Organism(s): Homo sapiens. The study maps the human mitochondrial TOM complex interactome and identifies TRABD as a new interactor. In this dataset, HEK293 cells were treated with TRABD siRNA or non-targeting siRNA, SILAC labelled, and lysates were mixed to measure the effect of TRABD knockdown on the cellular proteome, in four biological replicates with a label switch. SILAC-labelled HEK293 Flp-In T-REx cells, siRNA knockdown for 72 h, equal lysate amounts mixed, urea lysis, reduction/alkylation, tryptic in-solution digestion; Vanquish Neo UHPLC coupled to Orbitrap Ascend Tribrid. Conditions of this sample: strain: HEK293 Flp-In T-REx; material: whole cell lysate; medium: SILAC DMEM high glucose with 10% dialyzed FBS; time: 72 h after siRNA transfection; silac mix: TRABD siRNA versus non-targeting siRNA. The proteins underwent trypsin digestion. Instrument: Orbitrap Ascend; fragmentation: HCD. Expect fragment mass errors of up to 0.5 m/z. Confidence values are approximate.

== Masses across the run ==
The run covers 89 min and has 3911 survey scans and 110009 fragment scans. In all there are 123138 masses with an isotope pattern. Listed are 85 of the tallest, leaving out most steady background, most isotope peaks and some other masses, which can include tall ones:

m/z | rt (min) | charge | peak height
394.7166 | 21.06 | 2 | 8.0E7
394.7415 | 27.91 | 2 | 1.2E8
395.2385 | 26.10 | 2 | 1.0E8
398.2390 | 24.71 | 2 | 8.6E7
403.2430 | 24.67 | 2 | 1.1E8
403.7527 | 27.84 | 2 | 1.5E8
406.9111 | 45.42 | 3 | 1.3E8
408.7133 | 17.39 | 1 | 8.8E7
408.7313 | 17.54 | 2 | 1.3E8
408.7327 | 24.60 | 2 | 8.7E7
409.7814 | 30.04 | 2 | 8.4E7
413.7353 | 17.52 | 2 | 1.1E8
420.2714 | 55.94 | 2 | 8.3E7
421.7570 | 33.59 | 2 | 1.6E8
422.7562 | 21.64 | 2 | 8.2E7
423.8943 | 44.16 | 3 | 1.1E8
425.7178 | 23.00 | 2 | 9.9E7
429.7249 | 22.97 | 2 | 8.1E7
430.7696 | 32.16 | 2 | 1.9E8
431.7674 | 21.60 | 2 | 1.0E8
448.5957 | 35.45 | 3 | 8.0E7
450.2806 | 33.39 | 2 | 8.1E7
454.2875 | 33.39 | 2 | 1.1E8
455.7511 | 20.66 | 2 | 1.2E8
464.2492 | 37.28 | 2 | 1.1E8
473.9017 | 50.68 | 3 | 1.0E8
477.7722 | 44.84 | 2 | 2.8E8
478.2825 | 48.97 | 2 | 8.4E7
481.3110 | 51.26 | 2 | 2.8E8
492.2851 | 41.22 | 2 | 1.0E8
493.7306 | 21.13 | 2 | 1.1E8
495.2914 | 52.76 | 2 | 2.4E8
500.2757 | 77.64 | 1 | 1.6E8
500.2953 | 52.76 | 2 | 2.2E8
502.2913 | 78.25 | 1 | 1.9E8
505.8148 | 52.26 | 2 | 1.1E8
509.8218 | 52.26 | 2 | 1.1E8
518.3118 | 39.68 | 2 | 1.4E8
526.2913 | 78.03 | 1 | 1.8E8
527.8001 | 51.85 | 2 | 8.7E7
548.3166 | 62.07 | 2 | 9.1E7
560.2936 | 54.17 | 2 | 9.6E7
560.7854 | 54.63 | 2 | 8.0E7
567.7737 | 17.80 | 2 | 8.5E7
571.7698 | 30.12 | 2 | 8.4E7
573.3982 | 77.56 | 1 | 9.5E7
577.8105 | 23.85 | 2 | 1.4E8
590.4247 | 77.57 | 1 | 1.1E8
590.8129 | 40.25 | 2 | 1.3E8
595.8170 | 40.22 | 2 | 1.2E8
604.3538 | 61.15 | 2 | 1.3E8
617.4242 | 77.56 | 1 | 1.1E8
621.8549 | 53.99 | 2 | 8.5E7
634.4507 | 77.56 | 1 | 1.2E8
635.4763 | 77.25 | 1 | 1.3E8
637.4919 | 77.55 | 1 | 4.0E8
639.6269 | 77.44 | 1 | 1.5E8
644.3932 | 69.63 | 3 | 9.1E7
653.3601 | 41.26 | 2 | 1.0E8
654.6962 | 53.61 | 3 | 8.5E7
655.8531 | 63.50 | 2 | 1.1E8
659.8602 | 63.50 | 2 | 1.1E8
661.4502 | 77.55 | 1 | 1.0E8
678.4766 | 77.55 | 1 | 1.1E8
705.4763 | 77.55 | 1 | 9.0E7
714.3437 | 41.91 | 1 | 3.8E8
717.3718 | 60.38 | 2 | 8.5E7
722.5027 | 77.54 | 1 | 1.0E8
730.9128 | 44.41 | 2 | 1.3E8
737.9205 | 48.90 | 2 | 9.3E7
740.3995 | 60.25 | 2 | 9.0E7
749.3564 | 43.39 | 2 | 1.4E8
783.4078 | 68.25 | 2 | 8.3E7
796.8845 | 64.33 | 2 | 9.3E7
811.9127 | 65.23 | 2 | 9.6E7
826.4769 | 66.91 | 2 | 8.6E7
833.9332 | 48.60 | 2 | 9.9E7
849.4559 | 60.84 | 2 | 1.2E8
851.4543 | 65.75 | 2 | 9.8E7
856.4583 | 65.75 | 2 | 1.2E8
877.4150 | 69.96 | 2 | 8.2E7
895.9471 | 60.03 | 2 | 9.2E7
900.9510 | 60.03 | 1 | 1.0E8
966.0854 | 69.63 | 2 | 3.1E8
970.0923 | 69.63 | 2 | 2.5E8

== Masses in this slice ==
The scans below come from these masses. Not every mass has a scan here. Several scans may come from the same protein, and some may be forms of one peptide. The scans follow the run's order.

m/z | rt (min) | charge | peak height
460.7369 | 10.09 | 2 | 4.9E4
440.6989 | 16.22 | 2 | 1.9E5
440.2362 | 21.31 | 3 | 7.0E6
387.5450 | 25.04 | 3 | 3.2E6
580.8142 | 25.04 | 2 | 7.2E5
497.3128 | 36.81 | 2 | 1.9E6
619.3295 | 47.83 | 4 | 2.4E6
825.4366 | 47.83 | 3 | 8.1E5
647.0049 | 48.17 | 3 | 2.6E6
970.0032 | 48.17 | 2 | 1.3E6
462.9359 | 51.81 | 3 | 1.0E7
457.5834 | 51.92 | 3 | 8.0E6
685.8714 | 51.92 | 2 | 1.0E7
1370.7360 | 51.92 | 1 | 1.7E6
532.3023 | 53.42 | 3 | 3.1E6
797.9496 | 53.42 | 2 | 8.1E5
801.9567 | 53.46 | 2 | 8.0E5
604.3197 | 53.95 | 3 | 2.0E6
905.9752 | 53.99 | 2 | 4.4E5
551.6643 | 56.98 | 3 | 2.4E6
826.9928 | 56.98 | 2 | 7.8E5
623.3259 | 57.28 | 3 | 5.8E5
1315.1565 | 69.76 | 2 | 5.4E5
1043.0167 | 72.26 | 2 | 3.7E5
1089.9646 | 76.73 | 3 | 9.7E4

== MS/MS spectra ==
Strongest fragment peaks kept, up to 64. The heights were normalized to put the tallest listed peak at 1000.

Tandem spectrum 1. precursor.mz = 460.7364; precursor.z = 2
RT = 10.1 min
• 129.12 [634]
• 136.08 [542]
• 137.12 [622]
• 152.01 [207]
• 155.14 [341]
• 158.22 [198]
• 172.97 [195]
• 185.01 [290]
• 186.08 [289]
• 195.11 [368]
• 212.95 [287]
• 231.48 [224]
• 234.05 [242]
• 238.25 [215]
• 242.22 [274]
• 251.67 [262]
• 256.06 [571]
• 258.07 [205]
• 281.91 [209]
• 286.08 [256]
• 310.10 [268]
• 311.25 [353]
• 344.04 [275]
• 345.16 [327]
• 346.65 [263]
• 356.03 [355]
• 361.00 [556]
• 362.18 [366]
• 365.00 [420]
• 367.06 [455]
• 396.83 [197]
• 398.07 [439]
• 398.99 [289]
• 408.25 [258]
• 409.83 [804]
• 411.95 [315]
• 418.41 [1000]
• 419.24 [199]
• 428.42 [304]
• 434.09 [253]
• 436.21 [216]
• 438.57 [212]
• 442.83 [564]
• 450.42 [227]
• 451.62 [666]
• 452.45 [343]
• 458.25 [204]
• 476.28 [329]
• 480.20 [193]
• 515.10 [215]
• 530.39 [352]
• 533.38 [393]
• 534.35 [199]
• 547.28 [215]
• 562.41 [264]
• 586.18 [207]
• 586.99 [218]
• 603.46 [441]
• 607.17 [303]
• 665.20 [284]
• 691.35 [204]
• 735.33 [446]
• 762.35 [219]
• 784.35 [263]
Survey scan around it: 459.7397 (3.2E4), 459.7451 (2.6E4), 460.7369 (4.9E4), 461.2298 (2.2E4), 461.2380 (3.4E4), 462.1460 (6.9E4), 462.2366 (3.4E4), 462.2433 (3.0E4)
Putative peptide: GQLGHGDTK[Label:13C(6)15N(2)]
Confidence: 0.98
From: Protein RCC2 (RCC2, Q9P258)
Fragment assignments: y1 at 155.14, y2 at 256.06, y4 at 428.42, y7 at 735.33, b4 at 356.03, b7 at 665.20, y1-H2O at 137.12, precursor-H2O++ at 451.62

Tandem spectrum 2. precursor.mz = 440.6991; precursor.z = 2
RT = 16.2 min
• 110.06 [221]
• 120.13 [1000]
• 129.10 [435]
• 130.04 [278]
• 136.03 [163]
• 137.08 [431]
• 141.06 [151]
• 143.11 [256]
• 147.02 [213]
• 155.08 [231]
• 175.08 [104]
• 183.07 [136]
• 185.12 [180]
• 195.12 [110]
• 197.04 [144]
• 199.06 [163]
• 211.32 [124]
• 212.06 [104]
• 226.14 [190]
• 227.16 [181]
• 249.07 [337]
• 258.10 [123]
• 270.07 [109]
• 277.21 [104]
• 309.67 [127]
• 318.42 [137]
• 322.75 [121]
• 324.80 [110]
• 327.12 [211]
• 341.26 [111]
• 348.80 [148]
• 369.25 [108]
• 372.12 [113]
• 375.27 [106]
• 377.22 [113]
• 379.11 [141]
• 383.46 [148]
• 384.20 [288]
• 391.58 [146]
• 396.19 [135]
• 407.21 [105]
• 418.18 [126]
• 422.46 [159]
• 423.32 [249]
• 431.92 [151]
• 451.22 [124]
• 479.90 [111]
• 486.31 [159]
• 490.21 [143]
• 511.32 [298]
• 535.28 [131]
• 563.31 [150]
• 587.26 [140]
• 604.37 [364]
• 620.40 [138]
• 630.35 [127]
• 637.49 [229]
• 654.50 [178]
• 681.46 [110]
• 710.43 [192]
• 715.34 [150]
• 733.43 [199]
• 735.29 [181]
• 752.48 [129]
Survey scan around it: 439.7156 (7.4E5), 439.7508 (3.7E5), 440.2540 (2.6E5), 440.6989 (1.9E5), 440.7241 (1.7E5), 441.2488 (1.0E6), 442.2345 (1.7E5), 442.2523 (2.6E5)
Putative peptide: FENYGDK[Label:13C(6)15N(2)]
Confidence: 0.99
From: Heterogeneous nuclear ribonucleoprotein U-like protein 1 (HNRNPUL1, Q9BUJ2)
Fragment assignments: y1 at 155.08, y2 at 270.07, y3 at 327.12, y4 at 490.21, y5 at 604.37, y6 at 733.43, b2 at 277.21, y1-H2O at 137.08, a2 at 249.07, precursor-H2O++ at 431.92, immonium Y at 136.03

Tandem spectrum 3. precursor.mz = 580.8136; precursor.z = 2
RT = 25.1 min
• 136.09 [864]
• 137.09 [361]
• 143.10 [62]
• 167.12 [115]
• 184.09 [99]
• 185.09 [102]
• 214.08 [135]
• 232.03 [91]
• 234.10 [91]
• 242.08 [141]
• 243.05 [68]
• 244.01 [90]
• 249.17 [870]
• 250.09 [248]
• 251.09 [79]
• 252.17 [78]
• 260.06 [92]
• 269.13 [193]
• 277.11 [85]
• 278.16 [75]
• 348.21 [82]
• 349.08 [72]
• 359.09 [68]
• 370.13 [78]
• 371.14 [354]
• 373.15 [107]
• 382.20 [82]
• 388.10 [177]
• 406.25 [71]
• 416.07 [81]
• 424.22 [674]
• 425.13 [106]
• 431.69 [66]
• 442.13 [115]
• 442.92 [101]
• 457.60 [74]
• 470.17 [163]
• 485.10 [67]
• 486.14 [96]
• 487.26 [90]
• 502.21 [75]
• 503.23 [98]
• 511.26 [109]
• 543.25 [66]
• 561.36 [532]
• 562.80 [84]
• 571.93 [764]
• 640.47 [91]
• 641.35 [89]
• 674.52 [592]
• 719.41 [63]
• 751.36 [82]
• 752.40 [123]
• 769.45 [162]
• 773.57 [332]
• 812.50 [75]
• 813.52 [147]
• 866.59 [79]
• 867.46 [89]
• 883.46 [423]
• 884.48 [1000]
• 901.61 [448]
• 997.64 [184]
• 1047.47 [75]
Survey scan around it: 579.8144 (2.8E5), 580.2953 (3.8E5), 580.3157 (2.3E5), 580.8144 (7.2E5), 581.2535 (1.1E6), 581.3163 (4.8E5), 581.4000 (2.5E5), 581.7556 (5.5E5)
Putative peptide: QMQVLHPAAR[Label:13C(6)15N(4)]
Confidence: 0.99
From: T-complex protein 1 subunit delta (CCT4, P50991)
Fragment assignments: y1 at 185.09, y4 at 424.22, y5 at 561.36, y6 at 674.52, y7 at 773.57, y8 at 901.61, b2 at 260.06, b3 at 388.10, y1-H2O at 167.12, y4-H2O at 406.25, b2-H2O at 242.08, b3-H2O at 370.13, b3-NH3 at 371.14, b4-NH3 at 470.17, b6-H2O at 719.41, a2 at 232.03, precursor-H2O++ at 571.93, y4 M+1 at 425.13

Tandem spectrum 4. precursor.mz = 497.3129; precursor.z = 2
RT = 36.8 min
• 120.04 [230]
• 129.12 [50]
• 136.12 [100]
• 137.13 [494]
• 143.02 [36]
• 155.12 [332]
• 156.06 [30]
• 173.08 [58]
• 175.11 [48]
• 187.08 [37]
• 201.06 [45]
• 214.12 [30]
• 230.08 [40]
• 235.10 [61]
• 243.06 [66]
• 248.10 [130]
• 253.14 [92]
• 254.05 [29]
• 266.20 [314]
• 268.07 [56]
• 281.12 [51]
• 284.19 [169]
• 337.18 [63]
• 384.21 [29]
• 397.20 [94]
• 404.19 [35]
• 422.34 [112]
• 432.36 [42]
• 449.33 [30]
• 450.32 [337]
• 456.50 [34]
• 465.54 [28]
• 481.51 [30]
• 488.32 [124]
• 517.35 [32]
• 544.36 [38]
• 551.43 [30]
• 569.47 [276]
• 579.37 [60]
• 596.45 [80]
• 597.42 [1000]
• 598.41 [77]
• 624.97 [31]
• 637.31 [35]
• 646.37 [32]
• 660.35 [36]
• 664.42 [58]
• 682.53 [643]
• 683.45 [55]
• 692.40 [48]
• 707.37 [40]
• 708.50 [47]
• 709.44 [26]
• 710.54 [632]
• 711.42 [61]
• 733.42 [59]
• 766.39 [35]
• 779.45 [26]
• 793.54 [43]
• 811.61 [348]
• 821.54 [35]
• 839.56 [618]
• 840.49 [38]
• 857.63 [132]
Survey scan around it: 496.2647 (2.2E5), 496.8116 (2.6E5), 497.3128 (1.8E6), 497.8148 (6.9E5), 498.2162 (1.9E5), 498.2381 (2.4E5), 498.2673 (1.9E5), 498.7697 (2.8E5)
Putative peptide: R[Label:13C(6)15N(4)]VAIFIEK[Label:13C(6)15N(2)]
Confidence: 0.99
From: Protein RCC2 (RCC2, Q9P258)
Fragment assignments: y1 at 155.12, y2 at 284.19, y3 at 397.20, y4 at 544.36, b2 at 266.20, b3 at 337.18, b4 at 450.32, b5 at 597.42, b6 at 710.54, b7 at 839.56, y1-H2O at 137.13, b2-H2O at 248.10, b4-H2O at 432.36, b5-H2O at 579.37, b6-H2O at 692.40, b7-H2O at 821.54, a4 at 422.34, a5 at 569.47, precursor-H2O++ at 488.32, immonium F at 120.04, b5 M+1 at 598.41, b7 M+1 at 840.49

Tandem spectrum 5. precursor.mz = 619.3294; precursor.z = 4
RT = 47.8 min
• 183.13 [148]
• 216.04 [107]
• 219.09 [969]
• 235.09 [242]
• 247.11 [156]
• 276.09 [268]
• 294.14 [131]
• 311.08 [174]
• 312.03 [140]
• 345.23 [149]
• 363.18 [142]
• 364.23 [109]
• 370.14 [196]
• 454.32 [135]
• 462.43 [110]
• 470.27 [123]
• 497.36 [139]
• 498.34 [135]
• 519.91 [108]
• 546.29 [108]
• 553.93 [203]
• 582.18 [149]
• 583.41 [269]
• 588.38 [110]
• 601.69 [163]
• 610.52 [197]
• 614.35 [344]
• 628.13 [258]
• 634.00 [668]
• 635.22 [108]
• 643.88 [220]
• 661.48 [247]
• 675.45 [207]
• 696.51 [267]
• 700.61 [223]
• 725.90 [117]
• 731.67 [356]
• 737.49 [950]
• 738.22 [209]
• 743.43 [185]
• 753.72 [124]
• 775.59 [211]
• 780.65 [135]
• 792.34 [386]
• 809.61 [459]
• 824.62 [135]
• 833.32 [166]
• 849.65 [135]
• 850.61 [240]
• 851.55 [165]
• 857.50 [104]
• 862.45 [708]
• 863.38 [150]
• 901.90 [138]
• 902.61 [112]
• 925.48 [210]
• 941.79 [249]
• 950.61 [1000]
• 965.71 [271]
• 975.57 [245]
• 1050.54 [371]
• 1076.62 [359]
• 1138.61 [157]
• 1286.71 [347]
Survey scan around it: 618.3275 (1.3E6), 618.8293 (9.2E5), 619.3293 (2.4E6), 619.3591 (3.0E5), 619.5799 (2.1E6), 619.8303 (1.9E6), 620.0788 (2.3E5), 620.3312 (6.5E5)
Putative peptide: VFQSLPHENK[Label:13C(6)15N(2)]PLTLSNYQTNK[Label:13C(6)15N(2)]
Confidence: 0.99
From: Cystatin-B (CSTB, P04080)
Fragment assignments: y3 at 370.14, y4 at 498.34, y5 at 661.48, y6 at 775.59, y7 at 862.45, y8 at 975.57, y9 at 1076.62, y11 at 1286.71, y15++ at 901.90, y16++ at 950.61, y16+++ at 634.00, y18++ at 1050.54, b2 at 247.11, b4 at 462.43, b7 at 809.61, b15++ at 850.61, y14-H2O++ at 824.62, a2 at 219.09, y7 M+1 at 863.38

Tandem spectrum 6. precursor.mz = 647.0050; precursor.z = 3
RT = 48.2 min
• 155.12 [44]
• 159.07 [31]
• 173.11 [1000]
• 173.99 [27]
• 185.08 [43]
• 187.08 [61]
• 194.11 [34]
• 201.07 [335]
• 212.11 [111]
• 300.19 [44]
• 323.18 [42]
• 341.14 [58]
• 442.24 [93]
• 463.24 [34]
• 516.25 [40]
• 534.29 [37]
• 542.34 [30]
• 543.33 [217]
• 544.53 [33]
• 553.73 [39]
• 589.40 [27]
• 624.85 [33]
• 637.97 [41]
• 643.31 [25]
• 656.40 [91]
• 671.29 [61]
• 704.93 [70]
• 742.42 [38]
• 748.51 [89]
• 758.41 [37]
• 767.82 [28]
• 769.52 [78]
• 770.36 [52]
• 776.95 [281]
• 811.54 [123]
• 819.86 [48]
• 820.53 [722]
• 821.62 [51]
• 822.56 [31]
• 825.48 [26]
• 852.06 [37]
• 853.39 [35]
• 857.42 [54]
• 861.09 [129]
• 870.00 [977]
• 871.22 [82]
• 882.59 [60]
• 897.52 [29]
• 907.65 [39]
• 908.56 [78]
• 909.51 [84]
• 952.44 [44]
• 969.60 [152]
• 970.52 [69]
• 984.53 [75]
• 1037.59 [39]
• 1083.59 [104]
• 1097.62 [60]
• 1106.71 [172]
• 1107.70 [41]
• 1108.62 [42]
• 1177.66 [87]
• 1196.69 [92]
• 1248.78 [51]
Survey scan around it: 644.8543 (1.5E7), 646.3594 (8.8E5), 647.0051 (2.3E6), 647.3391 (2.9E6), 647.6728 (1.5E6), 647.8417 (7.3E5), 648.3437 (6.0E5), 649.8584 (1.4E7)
Putative peptide: TVVSGSC[Carbamidomethyl]AAHSLLITTEGK[Label:13C(6)15N(2)]
Confidence: 0.99
From: Protein RCC2 (RCC2, Q9P258)
Fragment assignments: y1 at 155.12, y2 at 212.11, y3 at 341.14, y4 at 442.24, y5 at 543.33, y6 at 656.40, y7 at 769.52, y8 at 882.59, y9 at 969.60, y10 at 1106.71, y11 at 1177.66, y11++ at 589.40, y12 at 1248.78, y12++ at 624.85, y13++ at 704.93, y14++ at 748.51, y15++ at 776.95, y16++ at 820.53, y17++ at 870.00, b2 at 201.07, b3 at 300.19, y3-H2O at 323.18, y16-H2O++ at 811.54, y17-H2O++ at 861.09, b10-H2O at 952.44, a2 at 173.11, y10 M+1 at 1107.70

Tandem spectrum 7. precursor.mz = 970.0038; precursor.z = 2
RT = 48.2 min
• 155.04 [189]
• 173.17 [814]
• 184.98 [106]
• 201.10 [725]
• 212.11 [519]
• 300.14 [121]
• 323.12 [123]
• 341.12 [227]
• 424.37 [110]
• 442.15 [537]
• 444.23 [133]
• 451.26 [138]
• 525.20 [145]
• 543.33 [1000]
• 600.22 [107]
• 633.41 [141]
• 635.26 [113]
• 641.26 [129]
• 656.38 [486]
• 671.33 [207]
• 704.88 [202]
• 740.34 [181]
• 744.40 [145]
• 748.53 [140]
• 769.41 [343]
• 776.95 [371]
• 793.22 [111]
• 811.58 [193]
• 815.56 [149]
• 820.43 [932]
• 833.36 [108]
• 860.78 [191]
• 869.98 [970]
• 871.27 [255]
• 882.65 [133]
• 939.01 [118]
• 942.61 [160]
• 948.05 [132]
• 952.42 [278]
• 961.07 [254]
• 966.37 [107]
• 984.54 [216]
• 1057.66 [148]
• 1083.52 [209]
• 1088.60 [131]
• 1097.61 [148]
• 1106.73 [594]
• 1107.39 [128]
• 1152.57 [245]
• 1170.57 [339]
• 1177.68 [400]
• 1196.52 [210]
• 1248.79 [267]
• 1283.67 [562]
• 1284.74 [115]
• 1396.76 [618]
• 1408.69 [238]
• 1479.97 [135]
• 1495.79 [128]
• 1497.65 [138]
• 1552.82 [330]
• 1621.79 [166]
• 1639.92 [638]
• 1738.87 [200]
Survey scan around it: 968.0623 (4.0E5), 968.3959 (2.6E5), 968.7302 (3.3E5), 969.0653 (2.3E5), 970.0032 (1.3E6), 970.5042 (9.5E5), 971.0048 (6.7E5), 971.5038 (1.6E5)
Same neutral mass as scan 6, at another charge and at about the same time. Recurring here: scan 6's y10, y11, y12, y13++, y14++, y15++, y16++ and y17++.
Putative peptide: TVVSGSC[Carbamidomethyl]AAHSLLITTEGK[Label:13C(6)15N(2)]
Confidence: 0.99
From: Protein RCC2 (RCC2, Q9P258)
Fragment assignments: y1 at 155.04, y2 at 212.11, y3 at 341.12, y4 at 442.15, y5 at 543.33, y6 at 656.38, y7 at 769.41, y8 at 882.65, y10 at 1106.73, y11 at 1177.68, y12 at 1248.79, y13 at 1408.69, y13++ at 704.88, y14 at 1495.79, y14++ at 748.53, y15 at 1552.82, y15++ at 776.95, y16 at 1639.92, y16++ at 820.43, y17 at 1738.87, y17++ at 869.98, b2 at 201.10, b3 at 300.14, b5 at 444.23, b9 at 833.36, b12 at 1170.57, b13 at 1283.67, b14 at 1396.76, b15 at 1497.65, y3-H2O at 323.12, y5-H2O at 525.20, y10-H2O at 1088.60, y16-H2O at 1621.79, y16-H2O++ at 811.58, b8-H2O at 744.40, b10-H2O at 952.42, b12-H2O at 1152.57, a2 at 173.17, precursor-H2O++ at 961.07, b13 M+1 at 1284.74

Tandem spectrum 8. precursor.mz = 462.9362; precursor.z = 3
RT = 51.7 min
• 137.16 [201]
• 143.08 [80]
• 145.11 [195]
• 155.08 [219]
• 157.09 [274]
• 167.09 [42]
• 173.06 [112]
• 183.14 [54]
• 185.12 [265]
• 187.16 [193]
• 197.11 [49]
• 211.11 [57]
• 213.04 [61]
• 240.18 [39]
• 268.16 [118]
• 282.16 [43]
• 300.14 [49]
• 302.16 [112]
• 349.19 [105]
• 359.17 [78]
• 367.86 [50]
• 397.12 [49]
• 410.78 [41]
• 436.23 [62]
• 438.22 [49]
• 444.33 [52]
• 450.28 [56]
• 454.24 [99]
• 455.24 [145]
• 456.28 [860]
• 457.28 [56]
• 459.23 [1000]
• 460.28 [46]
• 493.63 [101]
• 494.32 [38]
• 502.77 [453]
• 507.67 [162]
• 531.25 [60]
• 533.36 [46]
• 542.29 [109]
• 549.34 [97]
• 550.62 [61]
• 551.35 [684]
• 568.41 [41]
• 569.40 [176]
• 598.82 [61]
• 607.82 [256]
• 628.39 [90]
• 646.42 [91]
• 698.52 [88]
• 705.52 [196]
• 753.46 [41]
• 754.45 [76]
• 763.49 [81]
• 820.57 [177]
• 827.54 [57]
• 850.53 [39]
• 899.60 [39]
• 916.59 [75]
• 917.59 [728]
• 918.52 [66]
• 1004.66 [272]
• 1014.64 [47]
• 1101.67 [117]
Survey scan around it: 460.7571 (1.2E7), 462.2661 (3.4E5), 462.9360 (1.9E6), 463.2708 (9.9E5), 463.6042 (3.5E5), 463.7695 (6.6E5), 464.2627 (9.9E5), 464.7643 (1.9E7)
Putative peptide: RAGSQKLWSVVR
Confidence: 0.75
From: Isoform 3 of Phosphorylase b kinase regulatory subunit beta (PHKB, Q93100-3), if the peptide is right
Fragment assignments: y5 at 646.42, y7++ at 444.33, y9++ at 551.35, b3++ at 143.08, b6 at 628.39, b9 at 1014.64, b9++ at 507.67, y1-H2O at 157.09, b2-NH3 at 211.11, b3-NH3 at 268.16, b8-H2O++ at 455.24

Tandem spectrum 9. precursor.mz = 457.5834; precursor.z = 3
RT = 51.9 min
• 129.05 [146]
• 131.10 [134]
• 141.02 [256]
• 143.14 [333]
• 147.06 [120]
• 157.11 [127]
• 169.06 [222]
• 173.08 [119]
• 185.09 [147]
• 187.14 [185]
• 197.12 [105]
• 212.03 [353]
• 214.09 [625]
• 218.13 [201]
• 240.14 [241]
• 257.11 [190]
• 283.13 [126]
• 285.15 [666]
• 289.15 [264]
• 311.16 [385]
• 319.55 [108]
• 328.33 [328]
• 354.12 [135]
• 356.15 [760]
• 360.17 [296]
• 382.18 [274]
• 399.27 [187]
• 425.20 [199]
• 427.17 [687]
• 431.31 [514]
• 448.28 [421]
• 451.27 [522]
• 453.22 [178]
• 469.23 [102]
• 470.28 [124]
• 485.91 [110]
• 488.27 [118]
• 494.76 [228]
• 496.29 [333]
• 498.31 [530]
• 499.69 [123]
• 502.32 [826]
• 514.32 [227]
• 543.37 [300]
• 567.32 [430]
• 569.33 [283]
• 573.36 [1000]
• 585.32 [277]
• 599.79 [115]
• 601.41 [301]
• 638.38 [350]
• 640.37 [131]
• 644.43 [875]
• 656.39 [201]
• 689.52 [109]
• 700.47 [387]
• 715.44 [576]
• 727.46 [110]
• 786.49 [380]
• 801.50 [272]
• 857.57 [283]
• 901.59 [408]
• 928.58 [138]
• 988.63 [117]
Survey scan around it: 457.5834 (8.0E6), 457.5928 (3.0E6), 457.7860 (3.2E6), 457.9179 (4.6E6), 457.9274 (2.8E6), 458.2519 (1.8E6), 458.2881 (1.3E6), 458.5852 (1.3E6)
Putative peptide: K[Label:13C(6)15N(2)]SFVVSAASATER[Label:13C(6)15N(4)]
Confidence: 0.99
From: Pleckstrin homology domain-containing family F member 1 (PLEKHF1, Q96S99)
Fragment assignments: y1 at 185.09, y5 at 573.36, y6 at 644.43, y7 at 715.44, y9 at 901.59, y9++ at 451.27, b4 at 470.28, b5 at 569.33, b6 at 656.39, b7 at 727.46, y4-NH3 at 469.23

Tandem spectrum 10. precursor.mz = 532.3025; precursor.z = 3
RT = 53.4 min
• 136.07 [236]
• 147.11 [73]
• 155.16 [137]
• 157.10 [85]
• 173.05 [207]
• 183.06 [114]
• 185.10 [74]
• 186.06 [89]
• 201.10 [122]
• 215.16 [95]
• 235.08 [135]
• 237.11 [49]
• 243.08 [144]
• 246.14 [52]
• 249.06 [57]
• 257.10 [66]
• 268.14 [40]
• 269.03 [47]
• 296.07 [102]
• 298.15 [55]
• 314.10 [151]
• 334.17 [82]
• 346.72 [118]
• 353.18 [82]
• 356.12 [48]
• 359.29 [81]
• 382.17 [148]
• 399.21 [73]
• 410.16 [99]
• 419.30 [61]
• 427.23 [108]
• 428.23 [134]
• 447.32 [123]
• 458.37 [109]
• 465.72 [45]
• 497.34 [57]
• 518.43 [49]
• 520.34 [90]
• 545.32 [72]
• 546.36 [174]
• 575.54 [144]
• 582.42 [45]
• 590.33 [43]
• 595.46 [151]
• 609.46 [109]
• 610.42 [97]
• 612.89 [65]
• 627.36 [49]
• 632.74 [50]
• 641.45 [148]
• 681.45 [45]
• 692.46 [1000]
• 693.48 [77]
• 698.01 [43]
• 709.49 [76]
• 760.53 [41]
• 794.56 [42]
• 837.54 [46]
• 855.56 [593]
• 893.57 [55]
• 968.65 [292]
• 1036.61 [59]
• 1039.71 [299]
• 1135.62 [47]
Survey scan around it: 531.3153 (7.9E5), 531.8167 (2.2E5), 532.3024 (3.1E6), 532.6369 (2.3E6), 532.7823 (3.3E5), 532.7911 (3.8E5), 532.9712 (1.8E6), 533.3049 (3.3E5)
Putative peptide: EALGGQALYPHVLVK
Confidence: 0.99
From: Heterogeneous nuclear ribonucleoprotein U-like protein 1 (HNRNPUL1, Q9BUJ2)
Fragment assignments: y1 at 147.11, y2 at 246.14, y3 at 359.29, y4 at 458.37, y5 at 595.46, y5++ at 298.15, y6 at 692.46, y6++ at 346.72, y7 at 855.56, y8 at 968.65, y9 at 1039.71, y9++ at 520.34, y11++ at 612.89, y12++ at 641.45, y13++ at 698.01, b2 at 201.10, b5 at 428.23, b7 at 627.36, b2-H2O at 183.06, b4-H2O at 353.18, b5-H2O at 410.16, a2 at 173.05, b7++ or b3 at 314.10, immonium Y at 136.07, y6 M+1 at 693.48

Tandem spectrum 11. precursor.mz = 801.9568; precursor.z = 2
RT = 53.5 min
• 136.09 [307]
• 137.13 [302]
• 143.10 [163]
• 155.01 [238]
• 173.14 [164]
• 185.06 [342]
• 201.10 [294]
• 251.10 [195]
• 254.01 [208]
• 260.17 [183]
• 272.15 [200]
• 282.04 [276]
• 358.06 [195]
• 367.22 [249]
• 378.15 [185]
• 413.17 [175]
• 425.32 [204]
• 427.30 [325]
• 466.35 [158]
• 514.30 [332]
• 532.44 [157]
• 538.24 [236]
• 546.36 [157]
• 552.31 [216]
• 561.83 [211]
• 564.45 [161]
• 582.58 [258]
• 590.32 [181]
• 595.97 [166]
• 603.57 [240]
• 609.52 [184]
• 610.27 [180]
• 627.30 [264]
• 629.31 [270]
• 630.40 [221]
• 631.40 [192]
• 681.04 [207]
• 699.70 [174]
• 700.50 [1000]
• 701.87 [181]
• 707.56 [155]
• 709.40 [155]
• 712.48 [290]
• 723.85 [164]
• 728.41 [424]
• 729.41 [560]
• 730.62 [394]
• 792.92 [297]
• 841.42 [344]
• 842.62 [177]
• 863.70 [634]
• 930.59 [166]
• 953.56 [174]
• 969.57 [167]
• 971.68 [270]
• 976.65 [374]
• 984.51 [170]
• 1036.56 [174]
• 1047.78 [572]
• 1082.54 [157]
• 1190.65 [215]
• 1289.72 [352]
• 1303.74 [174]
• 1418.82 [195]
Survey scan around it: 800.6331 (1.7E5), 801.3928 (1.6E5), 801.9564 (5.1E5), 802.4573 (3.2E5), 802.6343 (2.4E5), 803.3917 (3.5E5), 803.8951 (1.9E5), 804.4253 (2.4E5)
Against scan 10, the neutral mass is about 8.01 Da heavier. Recurring here: that scan's b2 and b7. Moved by the same mass: that scan's y1 to 155.01, y2 to 254.01, y3 to 367.22, y4 to 466.35, y5 to 603.57.
Putative peptide: EALGGQALYPHVLVK[Label:13C(6)15N(2)]
Confidence: 0.99
From: Heterogeneous nuclear ribonucleoprotein U-like protein 1 (HNRNPUL1, Q9BUJ2)
Fragment assignments: y1 at 155.01, y2 at 254.01, y3 at 367.22, y4 at 466.35, y5 at 603.57, y6 at 700.50, y7 at 863.70, y8 at 976.65, y9 at 1047.78, y12 at 1289.72, y13++ at 701.87, b2 at 201.10, b7 at 627.30, b6-H2O at 538.24, b7-NH3 at 610.27, a2 at 173.14, precursor-H2O++ at 792.92, immonium Y at 136.09

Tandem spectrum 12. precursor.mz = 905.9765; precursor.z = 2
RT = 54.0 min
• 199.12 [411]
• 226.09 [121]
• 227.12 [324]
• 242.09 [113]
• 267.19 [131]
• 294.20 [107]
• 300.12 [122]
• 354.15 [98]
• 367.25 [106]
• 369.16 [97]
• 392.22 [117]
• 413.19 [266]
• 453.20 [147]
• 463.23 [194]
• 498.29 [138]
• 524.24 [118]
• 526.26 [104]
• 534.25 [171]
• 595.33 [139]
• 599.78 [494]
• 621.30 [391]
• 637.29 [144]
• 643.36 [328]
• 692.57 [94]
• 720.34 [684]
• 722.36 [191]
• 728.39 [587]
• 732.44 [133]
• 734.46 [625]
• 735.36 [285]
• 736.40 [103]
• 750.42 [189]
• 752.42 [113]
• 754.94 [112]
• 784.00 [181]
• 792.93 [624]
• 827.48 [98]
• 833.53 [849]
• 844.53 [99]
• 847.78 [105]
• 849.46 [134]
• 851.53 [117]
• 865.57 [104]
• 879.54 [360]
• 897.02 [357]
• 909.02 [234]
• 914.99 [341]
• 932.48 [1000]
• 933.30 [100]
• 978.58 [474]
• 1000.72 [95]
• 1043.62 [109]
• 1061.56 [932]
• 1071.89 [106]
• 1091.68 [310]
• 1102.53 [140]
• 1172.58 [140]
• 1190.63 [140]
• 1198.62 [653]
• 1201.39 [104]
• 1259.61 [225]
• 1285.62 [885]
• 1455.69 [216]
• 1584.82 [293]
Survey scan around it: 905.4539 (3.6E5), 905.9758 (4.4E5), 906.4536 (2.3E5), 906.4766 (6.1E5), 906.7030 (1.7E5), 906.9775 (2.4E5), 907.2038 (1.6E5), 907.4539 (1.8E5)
Putative peptide: LIEGLSHEVIVSAAC[Carbamidomethyl]GR
Confidence: 0.99
From: Protein RCC2 (RCC2, Q9P258)
Fragment assignments: y3 at 392.22, y4 at 463.23, y5 at 534.25, y6 at 621.30, y7 at 720.34, y8 at 833.53, y9 at 932.48, y10 at 1061.56, y11 at 1198.62, y11++ at 599.78, y12 at 1285.62, y12++ at 643.36, y14 at 1455.69, y14++ at 728.39, y15 at 1584.82, y15++ at 792.93, y16++ at 849.46, b2 at 227.12, b4 at 413.19, b5 at 526.26, b7 at 750.42, b8 at 879.54, b9 at 978.58, b10 at 1091.68, b11 at 1190.63, y10-H2O at 1043.62, b6-H2O at 595.33, b7-H2O at 732.44, a2 at 199.12, a5 at 498.29, a7 at 722.36, precursor-H2O++ at 897.02, y9 M+1 at 933.30

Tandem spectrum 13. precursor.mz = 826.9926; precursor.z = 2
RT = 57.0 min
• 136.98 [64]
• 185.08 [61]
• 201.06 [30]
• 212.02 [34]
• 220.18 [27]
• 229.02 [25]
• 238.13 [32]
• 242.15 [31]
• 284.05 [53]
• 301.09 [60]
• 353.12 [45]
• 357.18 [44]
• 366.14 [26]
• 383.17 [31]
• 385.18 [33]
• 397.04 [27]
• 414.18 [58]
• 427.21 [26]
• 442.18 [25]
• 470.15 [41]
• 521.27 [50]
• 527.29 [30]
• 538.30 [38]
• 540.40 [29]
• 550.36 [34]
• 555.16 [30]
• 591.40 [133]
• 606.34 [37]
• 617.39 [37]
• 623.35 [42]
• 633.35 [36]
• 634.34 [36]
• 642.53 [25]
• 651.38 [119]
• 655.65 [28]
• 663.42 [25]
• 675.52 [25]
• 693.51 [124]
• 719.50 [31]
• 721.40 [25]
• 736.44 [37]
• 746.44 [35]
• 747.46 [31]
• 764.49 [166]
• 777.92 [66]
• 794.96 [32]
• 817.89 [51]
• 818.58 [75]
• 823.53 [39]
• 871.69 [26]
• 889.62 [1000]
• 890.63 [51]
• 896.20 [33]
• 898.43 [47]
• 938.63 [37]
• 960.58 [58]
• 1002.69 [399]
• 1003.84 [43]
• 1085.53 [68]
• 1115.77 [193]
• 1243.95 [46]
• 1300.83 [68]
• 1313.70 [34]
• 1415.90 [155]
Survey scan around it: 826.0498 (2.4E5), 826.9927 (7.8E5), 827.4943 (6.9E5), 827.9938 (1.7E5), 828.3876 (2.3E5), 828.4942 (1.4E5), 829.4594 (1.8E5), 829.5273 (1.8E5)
Putative peptide: TK[Label:13C(6)15N(2)]DGQILPVPNVVVR[Label:13C(6)15N(4)]
Confidence: 0.99
From: Protein RCC2 (RCC2, Q9P258)
Fragment assignments: y1 at 185.08, y6 at 693.51, y8 at 889.62, y9 at 1002.69, y10 at 1115.77, y11 at 1243.95, y12 at 1300.83, y13 at 1415.90, b2 at 238.13, b3 at 353.12, b5 at 538.30, b6 at 651.38, b7 at 764.49, b9 at 960.58, y6-H2O at 675.52, b2-H2O at 220.18, b5-NH3 at 521.27, b6-H2O at 633.35, b7-H2O at 746.44, a6 at 623.35, a7 at 736.44, y8 M+1 at 890.63, y9 M+1 at 1003.84

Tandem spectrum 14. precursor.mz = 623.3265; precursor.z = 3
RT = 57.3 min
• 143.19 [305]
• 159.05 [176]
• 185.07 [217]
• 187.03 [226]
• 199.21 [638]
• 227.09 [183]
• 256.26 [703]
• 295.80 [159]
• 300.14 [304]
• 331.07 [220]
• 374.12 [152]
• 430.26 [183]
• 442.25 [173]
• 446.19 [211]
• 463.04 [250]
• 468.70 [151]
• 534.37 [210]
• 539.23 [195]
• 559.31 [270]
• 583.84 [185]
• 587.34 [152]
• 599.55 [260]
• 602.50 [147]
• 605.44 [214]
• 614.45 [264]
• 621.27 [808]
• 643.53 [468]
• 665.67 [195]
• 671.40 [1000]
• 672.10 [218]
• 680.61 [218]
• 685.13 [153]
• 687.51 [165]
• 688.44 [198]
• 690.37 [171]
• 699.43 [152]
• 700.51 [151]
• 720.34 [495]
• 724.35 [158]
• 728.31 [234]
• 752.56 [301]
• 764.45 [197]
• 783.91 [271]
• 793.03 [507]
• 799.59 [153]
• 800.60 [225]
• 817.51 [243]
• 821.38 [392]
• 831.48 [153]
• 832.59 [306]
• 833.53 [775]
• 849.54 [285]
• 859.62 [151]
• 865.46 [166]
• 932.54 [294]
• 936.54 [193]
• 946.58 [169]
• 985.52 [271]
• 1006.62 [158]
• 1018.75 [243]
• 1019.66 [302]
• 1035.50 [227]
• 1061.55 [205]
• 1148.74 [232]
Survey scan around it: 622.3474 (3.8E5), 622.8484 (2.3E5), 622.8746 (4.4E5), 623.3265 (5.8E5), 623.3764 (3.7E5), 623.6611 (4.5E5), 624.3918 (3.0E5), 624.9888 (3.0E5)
Putative peptide: LIE[Carbamidomethyl]GLSHEVIVSAAC[Carbamidomethyl]GR
Confidence: 0.35
Not ruled out: [Carbamidomethyl]-LIEGLSHEVIVSAAC[Carbamidomethyl]GR [0.25]; LIEGLSH[Carbamidomethyl]EVIVSAAC[Carbamidomethyl]GR [0.15]
The peaks do not settle the modification site.
From: Protein RCC2 (RCC2, Q9P258), if the peptide is right
Fragment assignments for the first candidate: y5 at 534.37, y6 at 621.27, y7 at 720.34, y8 at 833.53, y9 at 932.54, y10 at 1061.55, y12++ at 643.53, y14++ at 728.31, y15++ at 821.38, b2 at 227.09, b8 at 936.54, b8++ at 468.70, b9 at 1035.50, b10 at 1148.74, y3-H2O at 374.12, y4-NH3 at 446.19, a2 at 199.21, a4 at 442.25

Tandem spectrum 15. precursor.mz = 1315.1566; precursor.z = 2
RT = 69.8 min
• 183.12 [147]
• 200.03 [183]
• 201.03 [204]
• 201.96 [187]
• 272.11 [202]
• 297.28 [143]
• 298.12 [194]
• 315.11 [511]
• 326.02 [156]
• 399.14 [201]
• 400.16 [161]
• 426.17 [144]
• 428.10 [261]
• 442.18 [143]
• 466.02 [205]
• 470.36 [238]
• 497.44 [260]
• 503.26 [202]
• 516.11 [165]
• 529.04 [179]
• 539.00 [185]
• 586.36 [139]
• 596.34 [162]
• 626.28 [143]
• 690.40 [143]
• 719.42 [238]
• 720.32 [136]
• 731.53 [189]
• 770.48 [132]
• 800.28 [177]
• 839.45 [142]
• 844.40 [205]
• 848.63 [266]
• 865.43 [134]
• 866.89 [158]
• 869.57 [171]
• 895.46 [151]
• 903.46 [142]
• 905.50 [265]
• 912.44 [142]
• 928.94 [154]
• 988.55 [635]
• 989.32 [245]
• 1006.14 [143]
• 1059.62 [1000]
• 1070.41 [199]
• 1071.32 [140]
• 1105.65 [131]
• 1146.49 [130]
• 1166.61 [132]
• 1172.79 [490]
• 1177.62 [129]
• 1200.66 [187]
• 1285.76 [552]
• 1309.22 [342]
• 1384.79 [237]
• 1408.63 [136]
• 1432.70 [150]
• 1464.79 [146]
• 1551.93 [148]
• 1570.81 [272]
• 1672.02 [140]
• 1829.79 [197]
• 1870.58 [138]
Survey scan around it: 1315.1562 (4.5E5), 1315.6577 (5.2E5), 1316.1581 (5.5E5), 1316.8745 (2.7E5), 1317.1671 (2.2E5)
Putative peptide: AQDIEAGDGTTSVVIIAGSLLDSC[Carbamidomethyl]TK[Label:13C(6)15N(2)]
Confidence: 0.99
From: T-complex protein 1 subunit delta (CCT4, P50991)
Fragment assignments: y4 at 503.26, y6 at 731.53, y7 at 844.40, y9 at 988.55, y11 at 1172.79, y12 at 1285.76, y13 at 1384.79, y16 at 1672.02, y18 at 1829.79, b2 at 200.03, b3 at 315.11, b4 at 428.10, b8 at 800.28, b12 at 1146.49, y3-NH3 at 399.14, b2-NH3 at 183.12, b3-H2O at 297.28, b3-NH3 at 298.12, b9-H2O at 839.45, y10 or b11 at 1059.62, y15 or b16 at 1570.81

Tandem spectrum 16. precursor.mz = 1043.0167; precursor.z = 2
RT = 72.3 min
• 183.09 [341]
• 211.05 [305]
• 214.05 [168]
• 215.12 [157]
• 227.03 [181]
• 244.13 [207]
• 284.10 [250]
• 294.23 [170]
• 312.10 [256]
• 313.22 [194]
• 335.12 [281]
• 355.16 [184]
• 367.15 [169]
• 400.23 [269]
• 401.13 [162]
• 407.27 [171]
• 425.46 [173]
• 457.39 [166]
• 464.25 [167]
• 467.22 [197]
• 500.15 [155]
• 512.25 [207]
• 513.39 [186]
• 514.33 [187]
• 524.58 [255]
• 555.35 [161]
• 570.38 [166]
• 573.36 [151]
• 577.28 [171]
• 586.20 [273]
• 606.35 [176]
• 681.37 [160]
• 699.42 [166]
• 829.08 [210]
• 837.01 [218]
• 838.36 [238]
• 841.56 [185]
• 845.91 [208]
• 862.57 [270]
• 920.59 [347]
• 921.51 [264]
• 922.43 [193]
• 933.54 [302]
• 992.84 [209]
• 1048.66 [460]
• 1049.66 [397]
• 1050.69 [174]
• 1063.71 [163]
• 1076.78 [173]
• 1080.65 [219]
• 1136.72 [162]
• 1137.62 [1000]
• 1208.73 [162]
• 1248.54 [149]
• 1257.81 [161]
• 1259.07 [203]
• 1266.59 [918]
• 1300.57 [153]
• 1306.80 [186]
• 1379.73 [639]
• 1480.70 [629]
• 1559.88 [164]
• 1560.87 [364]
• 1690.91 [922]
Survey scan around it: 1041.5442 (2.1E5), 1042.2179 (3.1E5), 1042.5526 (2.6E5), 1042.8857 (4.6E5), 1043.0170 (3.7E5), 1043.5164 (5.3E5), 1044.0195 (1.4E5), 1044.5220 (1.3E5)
Putative peptide: SSGYPLTIEGFAYLWSGAR[Label:13C(6)15N(4)]
Confidence: 0.99
From: Heterogeneous nuclear ribonucleoprotein U-like protein 1 (HNRNPUL1, Q9BUJ2)
Fragment assignments: y3 at 313.22, y4 at 400.23, y5 at 586.20, y6 at 699.42, y7 at 862.57, y8 at 933.54, y9 at 1080.65, y10 at 1137.62, y11 at 1266.59, y12 at 1379.73, y13 at 1480.70, y15 at 1690.91, y15++ at 845.91, y15-H2O++ at 837.01, b3-H2O at 214.05, a4 at 367.15, a5 at 464.25, a6 at 577.28, y6-H2O or y12-H2O++ at 681.37

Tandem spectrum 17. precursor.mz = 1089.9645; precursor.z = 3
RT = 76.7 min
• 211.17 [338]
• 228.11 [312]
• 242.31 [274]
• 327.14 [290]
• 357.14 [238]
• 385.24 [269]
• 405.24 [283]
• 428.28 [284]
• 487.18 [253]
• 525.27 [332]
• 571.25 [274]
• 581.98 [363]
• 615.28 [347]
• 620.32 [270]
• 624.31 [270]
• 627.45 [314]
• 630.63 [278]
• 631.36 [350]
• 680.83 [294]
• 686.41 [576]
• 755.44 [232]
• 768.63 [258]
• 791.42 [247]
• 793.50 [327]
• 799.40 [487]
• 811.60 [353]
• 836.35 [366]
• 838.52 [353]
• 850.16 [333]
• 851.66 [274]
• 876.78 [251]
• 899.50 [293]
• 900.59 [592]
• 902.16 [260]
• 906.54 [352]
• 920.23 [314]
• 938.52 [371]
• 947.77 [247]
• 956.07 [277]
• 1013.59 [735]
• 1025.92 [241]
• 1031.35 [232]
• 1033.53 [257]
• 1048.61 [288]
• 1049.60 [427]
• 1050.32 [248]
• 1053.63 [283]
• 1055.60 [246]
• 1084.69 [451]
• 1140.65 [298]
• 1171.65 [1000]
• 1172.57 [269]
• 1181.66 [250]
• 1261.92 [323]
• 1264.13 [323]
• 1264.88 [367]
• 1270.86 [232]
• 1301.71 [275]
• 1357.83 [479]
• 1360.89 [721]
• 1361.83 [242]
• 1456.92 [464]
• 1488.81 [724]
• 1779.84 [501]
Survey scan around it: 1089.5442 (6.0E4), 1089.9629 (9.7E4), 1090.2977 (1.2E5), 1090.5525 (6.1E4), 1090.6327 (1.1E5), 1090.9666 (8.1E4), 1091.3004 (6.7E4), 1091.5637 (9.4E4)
Putative peptide: K[Label:13C(6)15N(2)]GGISNILEELVVQPLLVSVSALTLATETVR[Label:13C(6)15N(4)]
Confidence: 0.99
From: T-complex protein 1 subunit delta (CCT4, P50991)
Fragment assignments: y3 at 385.24, y5 at 615.28, y6 at 686.41, y7 at 799.40, y8 at 900.59, y9 at 1013.59, y10 at 1084.69, y11 at 1171.65, y12 at 1270.86, y13 at 1357.83, y14 at 1456.92, y17 at 1779.84, y20++ at 1053.63, b8 at 791.42, b10 at 1049.60, b10++ at 525.27, b11++ at 581.98, b12 at 1261.92, b12++ at 631.36, b13 at 1360.89, b13++ at 680.83, b14 at 1488.81, b15++ at 793.50, b16++ at 850.16, b17++ at 906.54, b18++ at 956.07, y11 M+1 at 1172.57, b13 M+1 at 1361.83

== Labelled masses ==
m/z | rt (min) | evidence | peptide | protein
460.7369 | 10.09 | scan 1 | GQLGHGDTK[Label:13C(6)15N(2)] | RCC2
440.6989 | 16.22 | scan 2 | FENYGDK[Label:13C(6)15N(2)] | HNRNPUL1
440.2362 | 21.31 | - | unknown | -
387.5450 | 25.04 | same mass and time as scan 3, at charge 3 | QMQVLHPAAR[Label:13C(6)15N(4)] | CCT4
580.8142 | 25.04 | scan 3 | QMQVLHPAAR[Label:13C(6)15N(4)] | CCT4
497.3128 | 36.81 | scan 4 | R[Label:13C(6)15N(4)]VAIFIEK[Label:13C(6)15N(2)] | RCC2
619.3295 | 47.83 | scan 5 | VFQSLPHENK[Label:13C(6)15N(2)]PLTLSNYQTNK[Label:13C(6)15N(2)] | CSTB
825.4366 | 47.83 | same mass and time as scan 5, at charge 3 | VFQSLPHENK[Label:13C(6)15N(2)]PLTLSNYQTNK[Label:13C(6)15N(2)] | CSTB
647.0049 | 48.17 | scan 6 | TVVSGSC[Carbamidomethyl]AAHSLLITTEGK[Label:13C(6)15N(2)] | RCC2
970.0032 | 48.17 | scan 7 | TVVSGSC[Carbamidomethyl]AAHSLLITTEGK[Label:13C(6)15N(2)] | RCC2
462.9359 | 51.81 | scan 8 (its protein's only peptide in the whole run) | RAGSQKLWSVVR (uncertain) | PHKB, if the peptide is right (rests on one peptide)
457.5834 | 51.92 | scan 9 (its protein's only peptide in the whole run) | K[Label:13C(6)15N(2)]SFVVSAASATER[Label:13C(6)15N(4)] | PLEKHF1 (rests on one peptide)
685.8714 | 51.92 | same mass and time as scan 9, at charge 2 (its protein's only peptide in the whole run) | K[Label:13C(6)15N(2)]SFVVSAASATER[Label:13C(6)15N(4)] | PLEKHF1 (rests on one peptide)
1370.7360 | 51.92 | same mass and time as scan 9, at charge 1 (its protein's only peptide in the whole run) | K[Label:13C(6)15N(2)]SFVVSAASATER[Label:13C(6)15N(4)] | PLEKHF1 (rests on one peptide)
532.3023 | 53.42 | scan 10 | EALGGQALYPHVLVK | HNRNPUL1
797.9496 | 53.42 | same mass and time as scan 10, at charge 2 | EALGGQALYPHVLVK | HNRNPUL1
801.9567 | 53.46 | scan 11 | EALGGQALYPHVLVK[Label:13C(6)15N(2)] | HNRNPUL1
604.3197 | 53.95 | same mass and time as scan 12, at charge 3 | LIEGLSHEVIVSAAC[Carbamidomethyl]GR | RCC2
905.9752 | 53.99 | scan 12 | LIEGLSHEVIVSAAC[Carbamidomethyl]GR | RCC2
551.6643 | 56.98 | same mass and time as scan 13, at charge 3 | TK[Label:13C(6)15N(2)]DGQILPVPNVVVR[Label:13C(6)15N(4)] | RCC2
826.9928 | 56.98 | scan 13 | TK[Label:13C(6)15N(2)]DGQILPVPNVVVR[Label:13C(6)15N(4)] | RCC2
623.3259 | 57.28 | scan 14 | LIE[Carbamidomethyl]GLSHEVIVSAAC[Carbamidomethyl]GR (only a guess) | RCC2, if the peptide is right
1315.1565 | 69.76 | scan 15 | AQDIEAGDGTTSVVIIAGSLLDSC[Carbamidomethyl]TK[Label:13C(6)15N(2)] | CCT4
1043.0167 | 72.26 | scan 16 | SSGYPLTIEGFAYLWSGAR[Label:13C(6)15N(4)] | HNRNPUL1
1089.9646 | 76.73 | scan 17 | K[Label:13C(6)15N(2)]GGISNILEELVVQPLLVSVSALTLATETVR[Label:13C(6)15N(4)] | CCT4

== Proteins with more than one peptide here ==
- Scans 1, 4, 6, 7, 12 and 13: 5 peptides of Protein RCC2 (RCC2, Q9P258). These scans cover residues 152-170, 180-188, 195-211 and 311-333 of its 522 residues. Scan 14 may belong here too.
- Scans 2, 10, 11 and 16: 3 peptides of Heterogeneous nuclear ribonucleoprotein U-like protein 1 (HNRNPUL1, Q9BUJ2). These scans cover residues 229-247, 316-322 and 361-375 of its 856 residues.
- Scans 3, 15 and 17: 3 peptides of T-complex protein 1 subunit delta (CCT4, P50991). These scans cover residues 80-89, 97-122 and 497-527 of its 539 residues.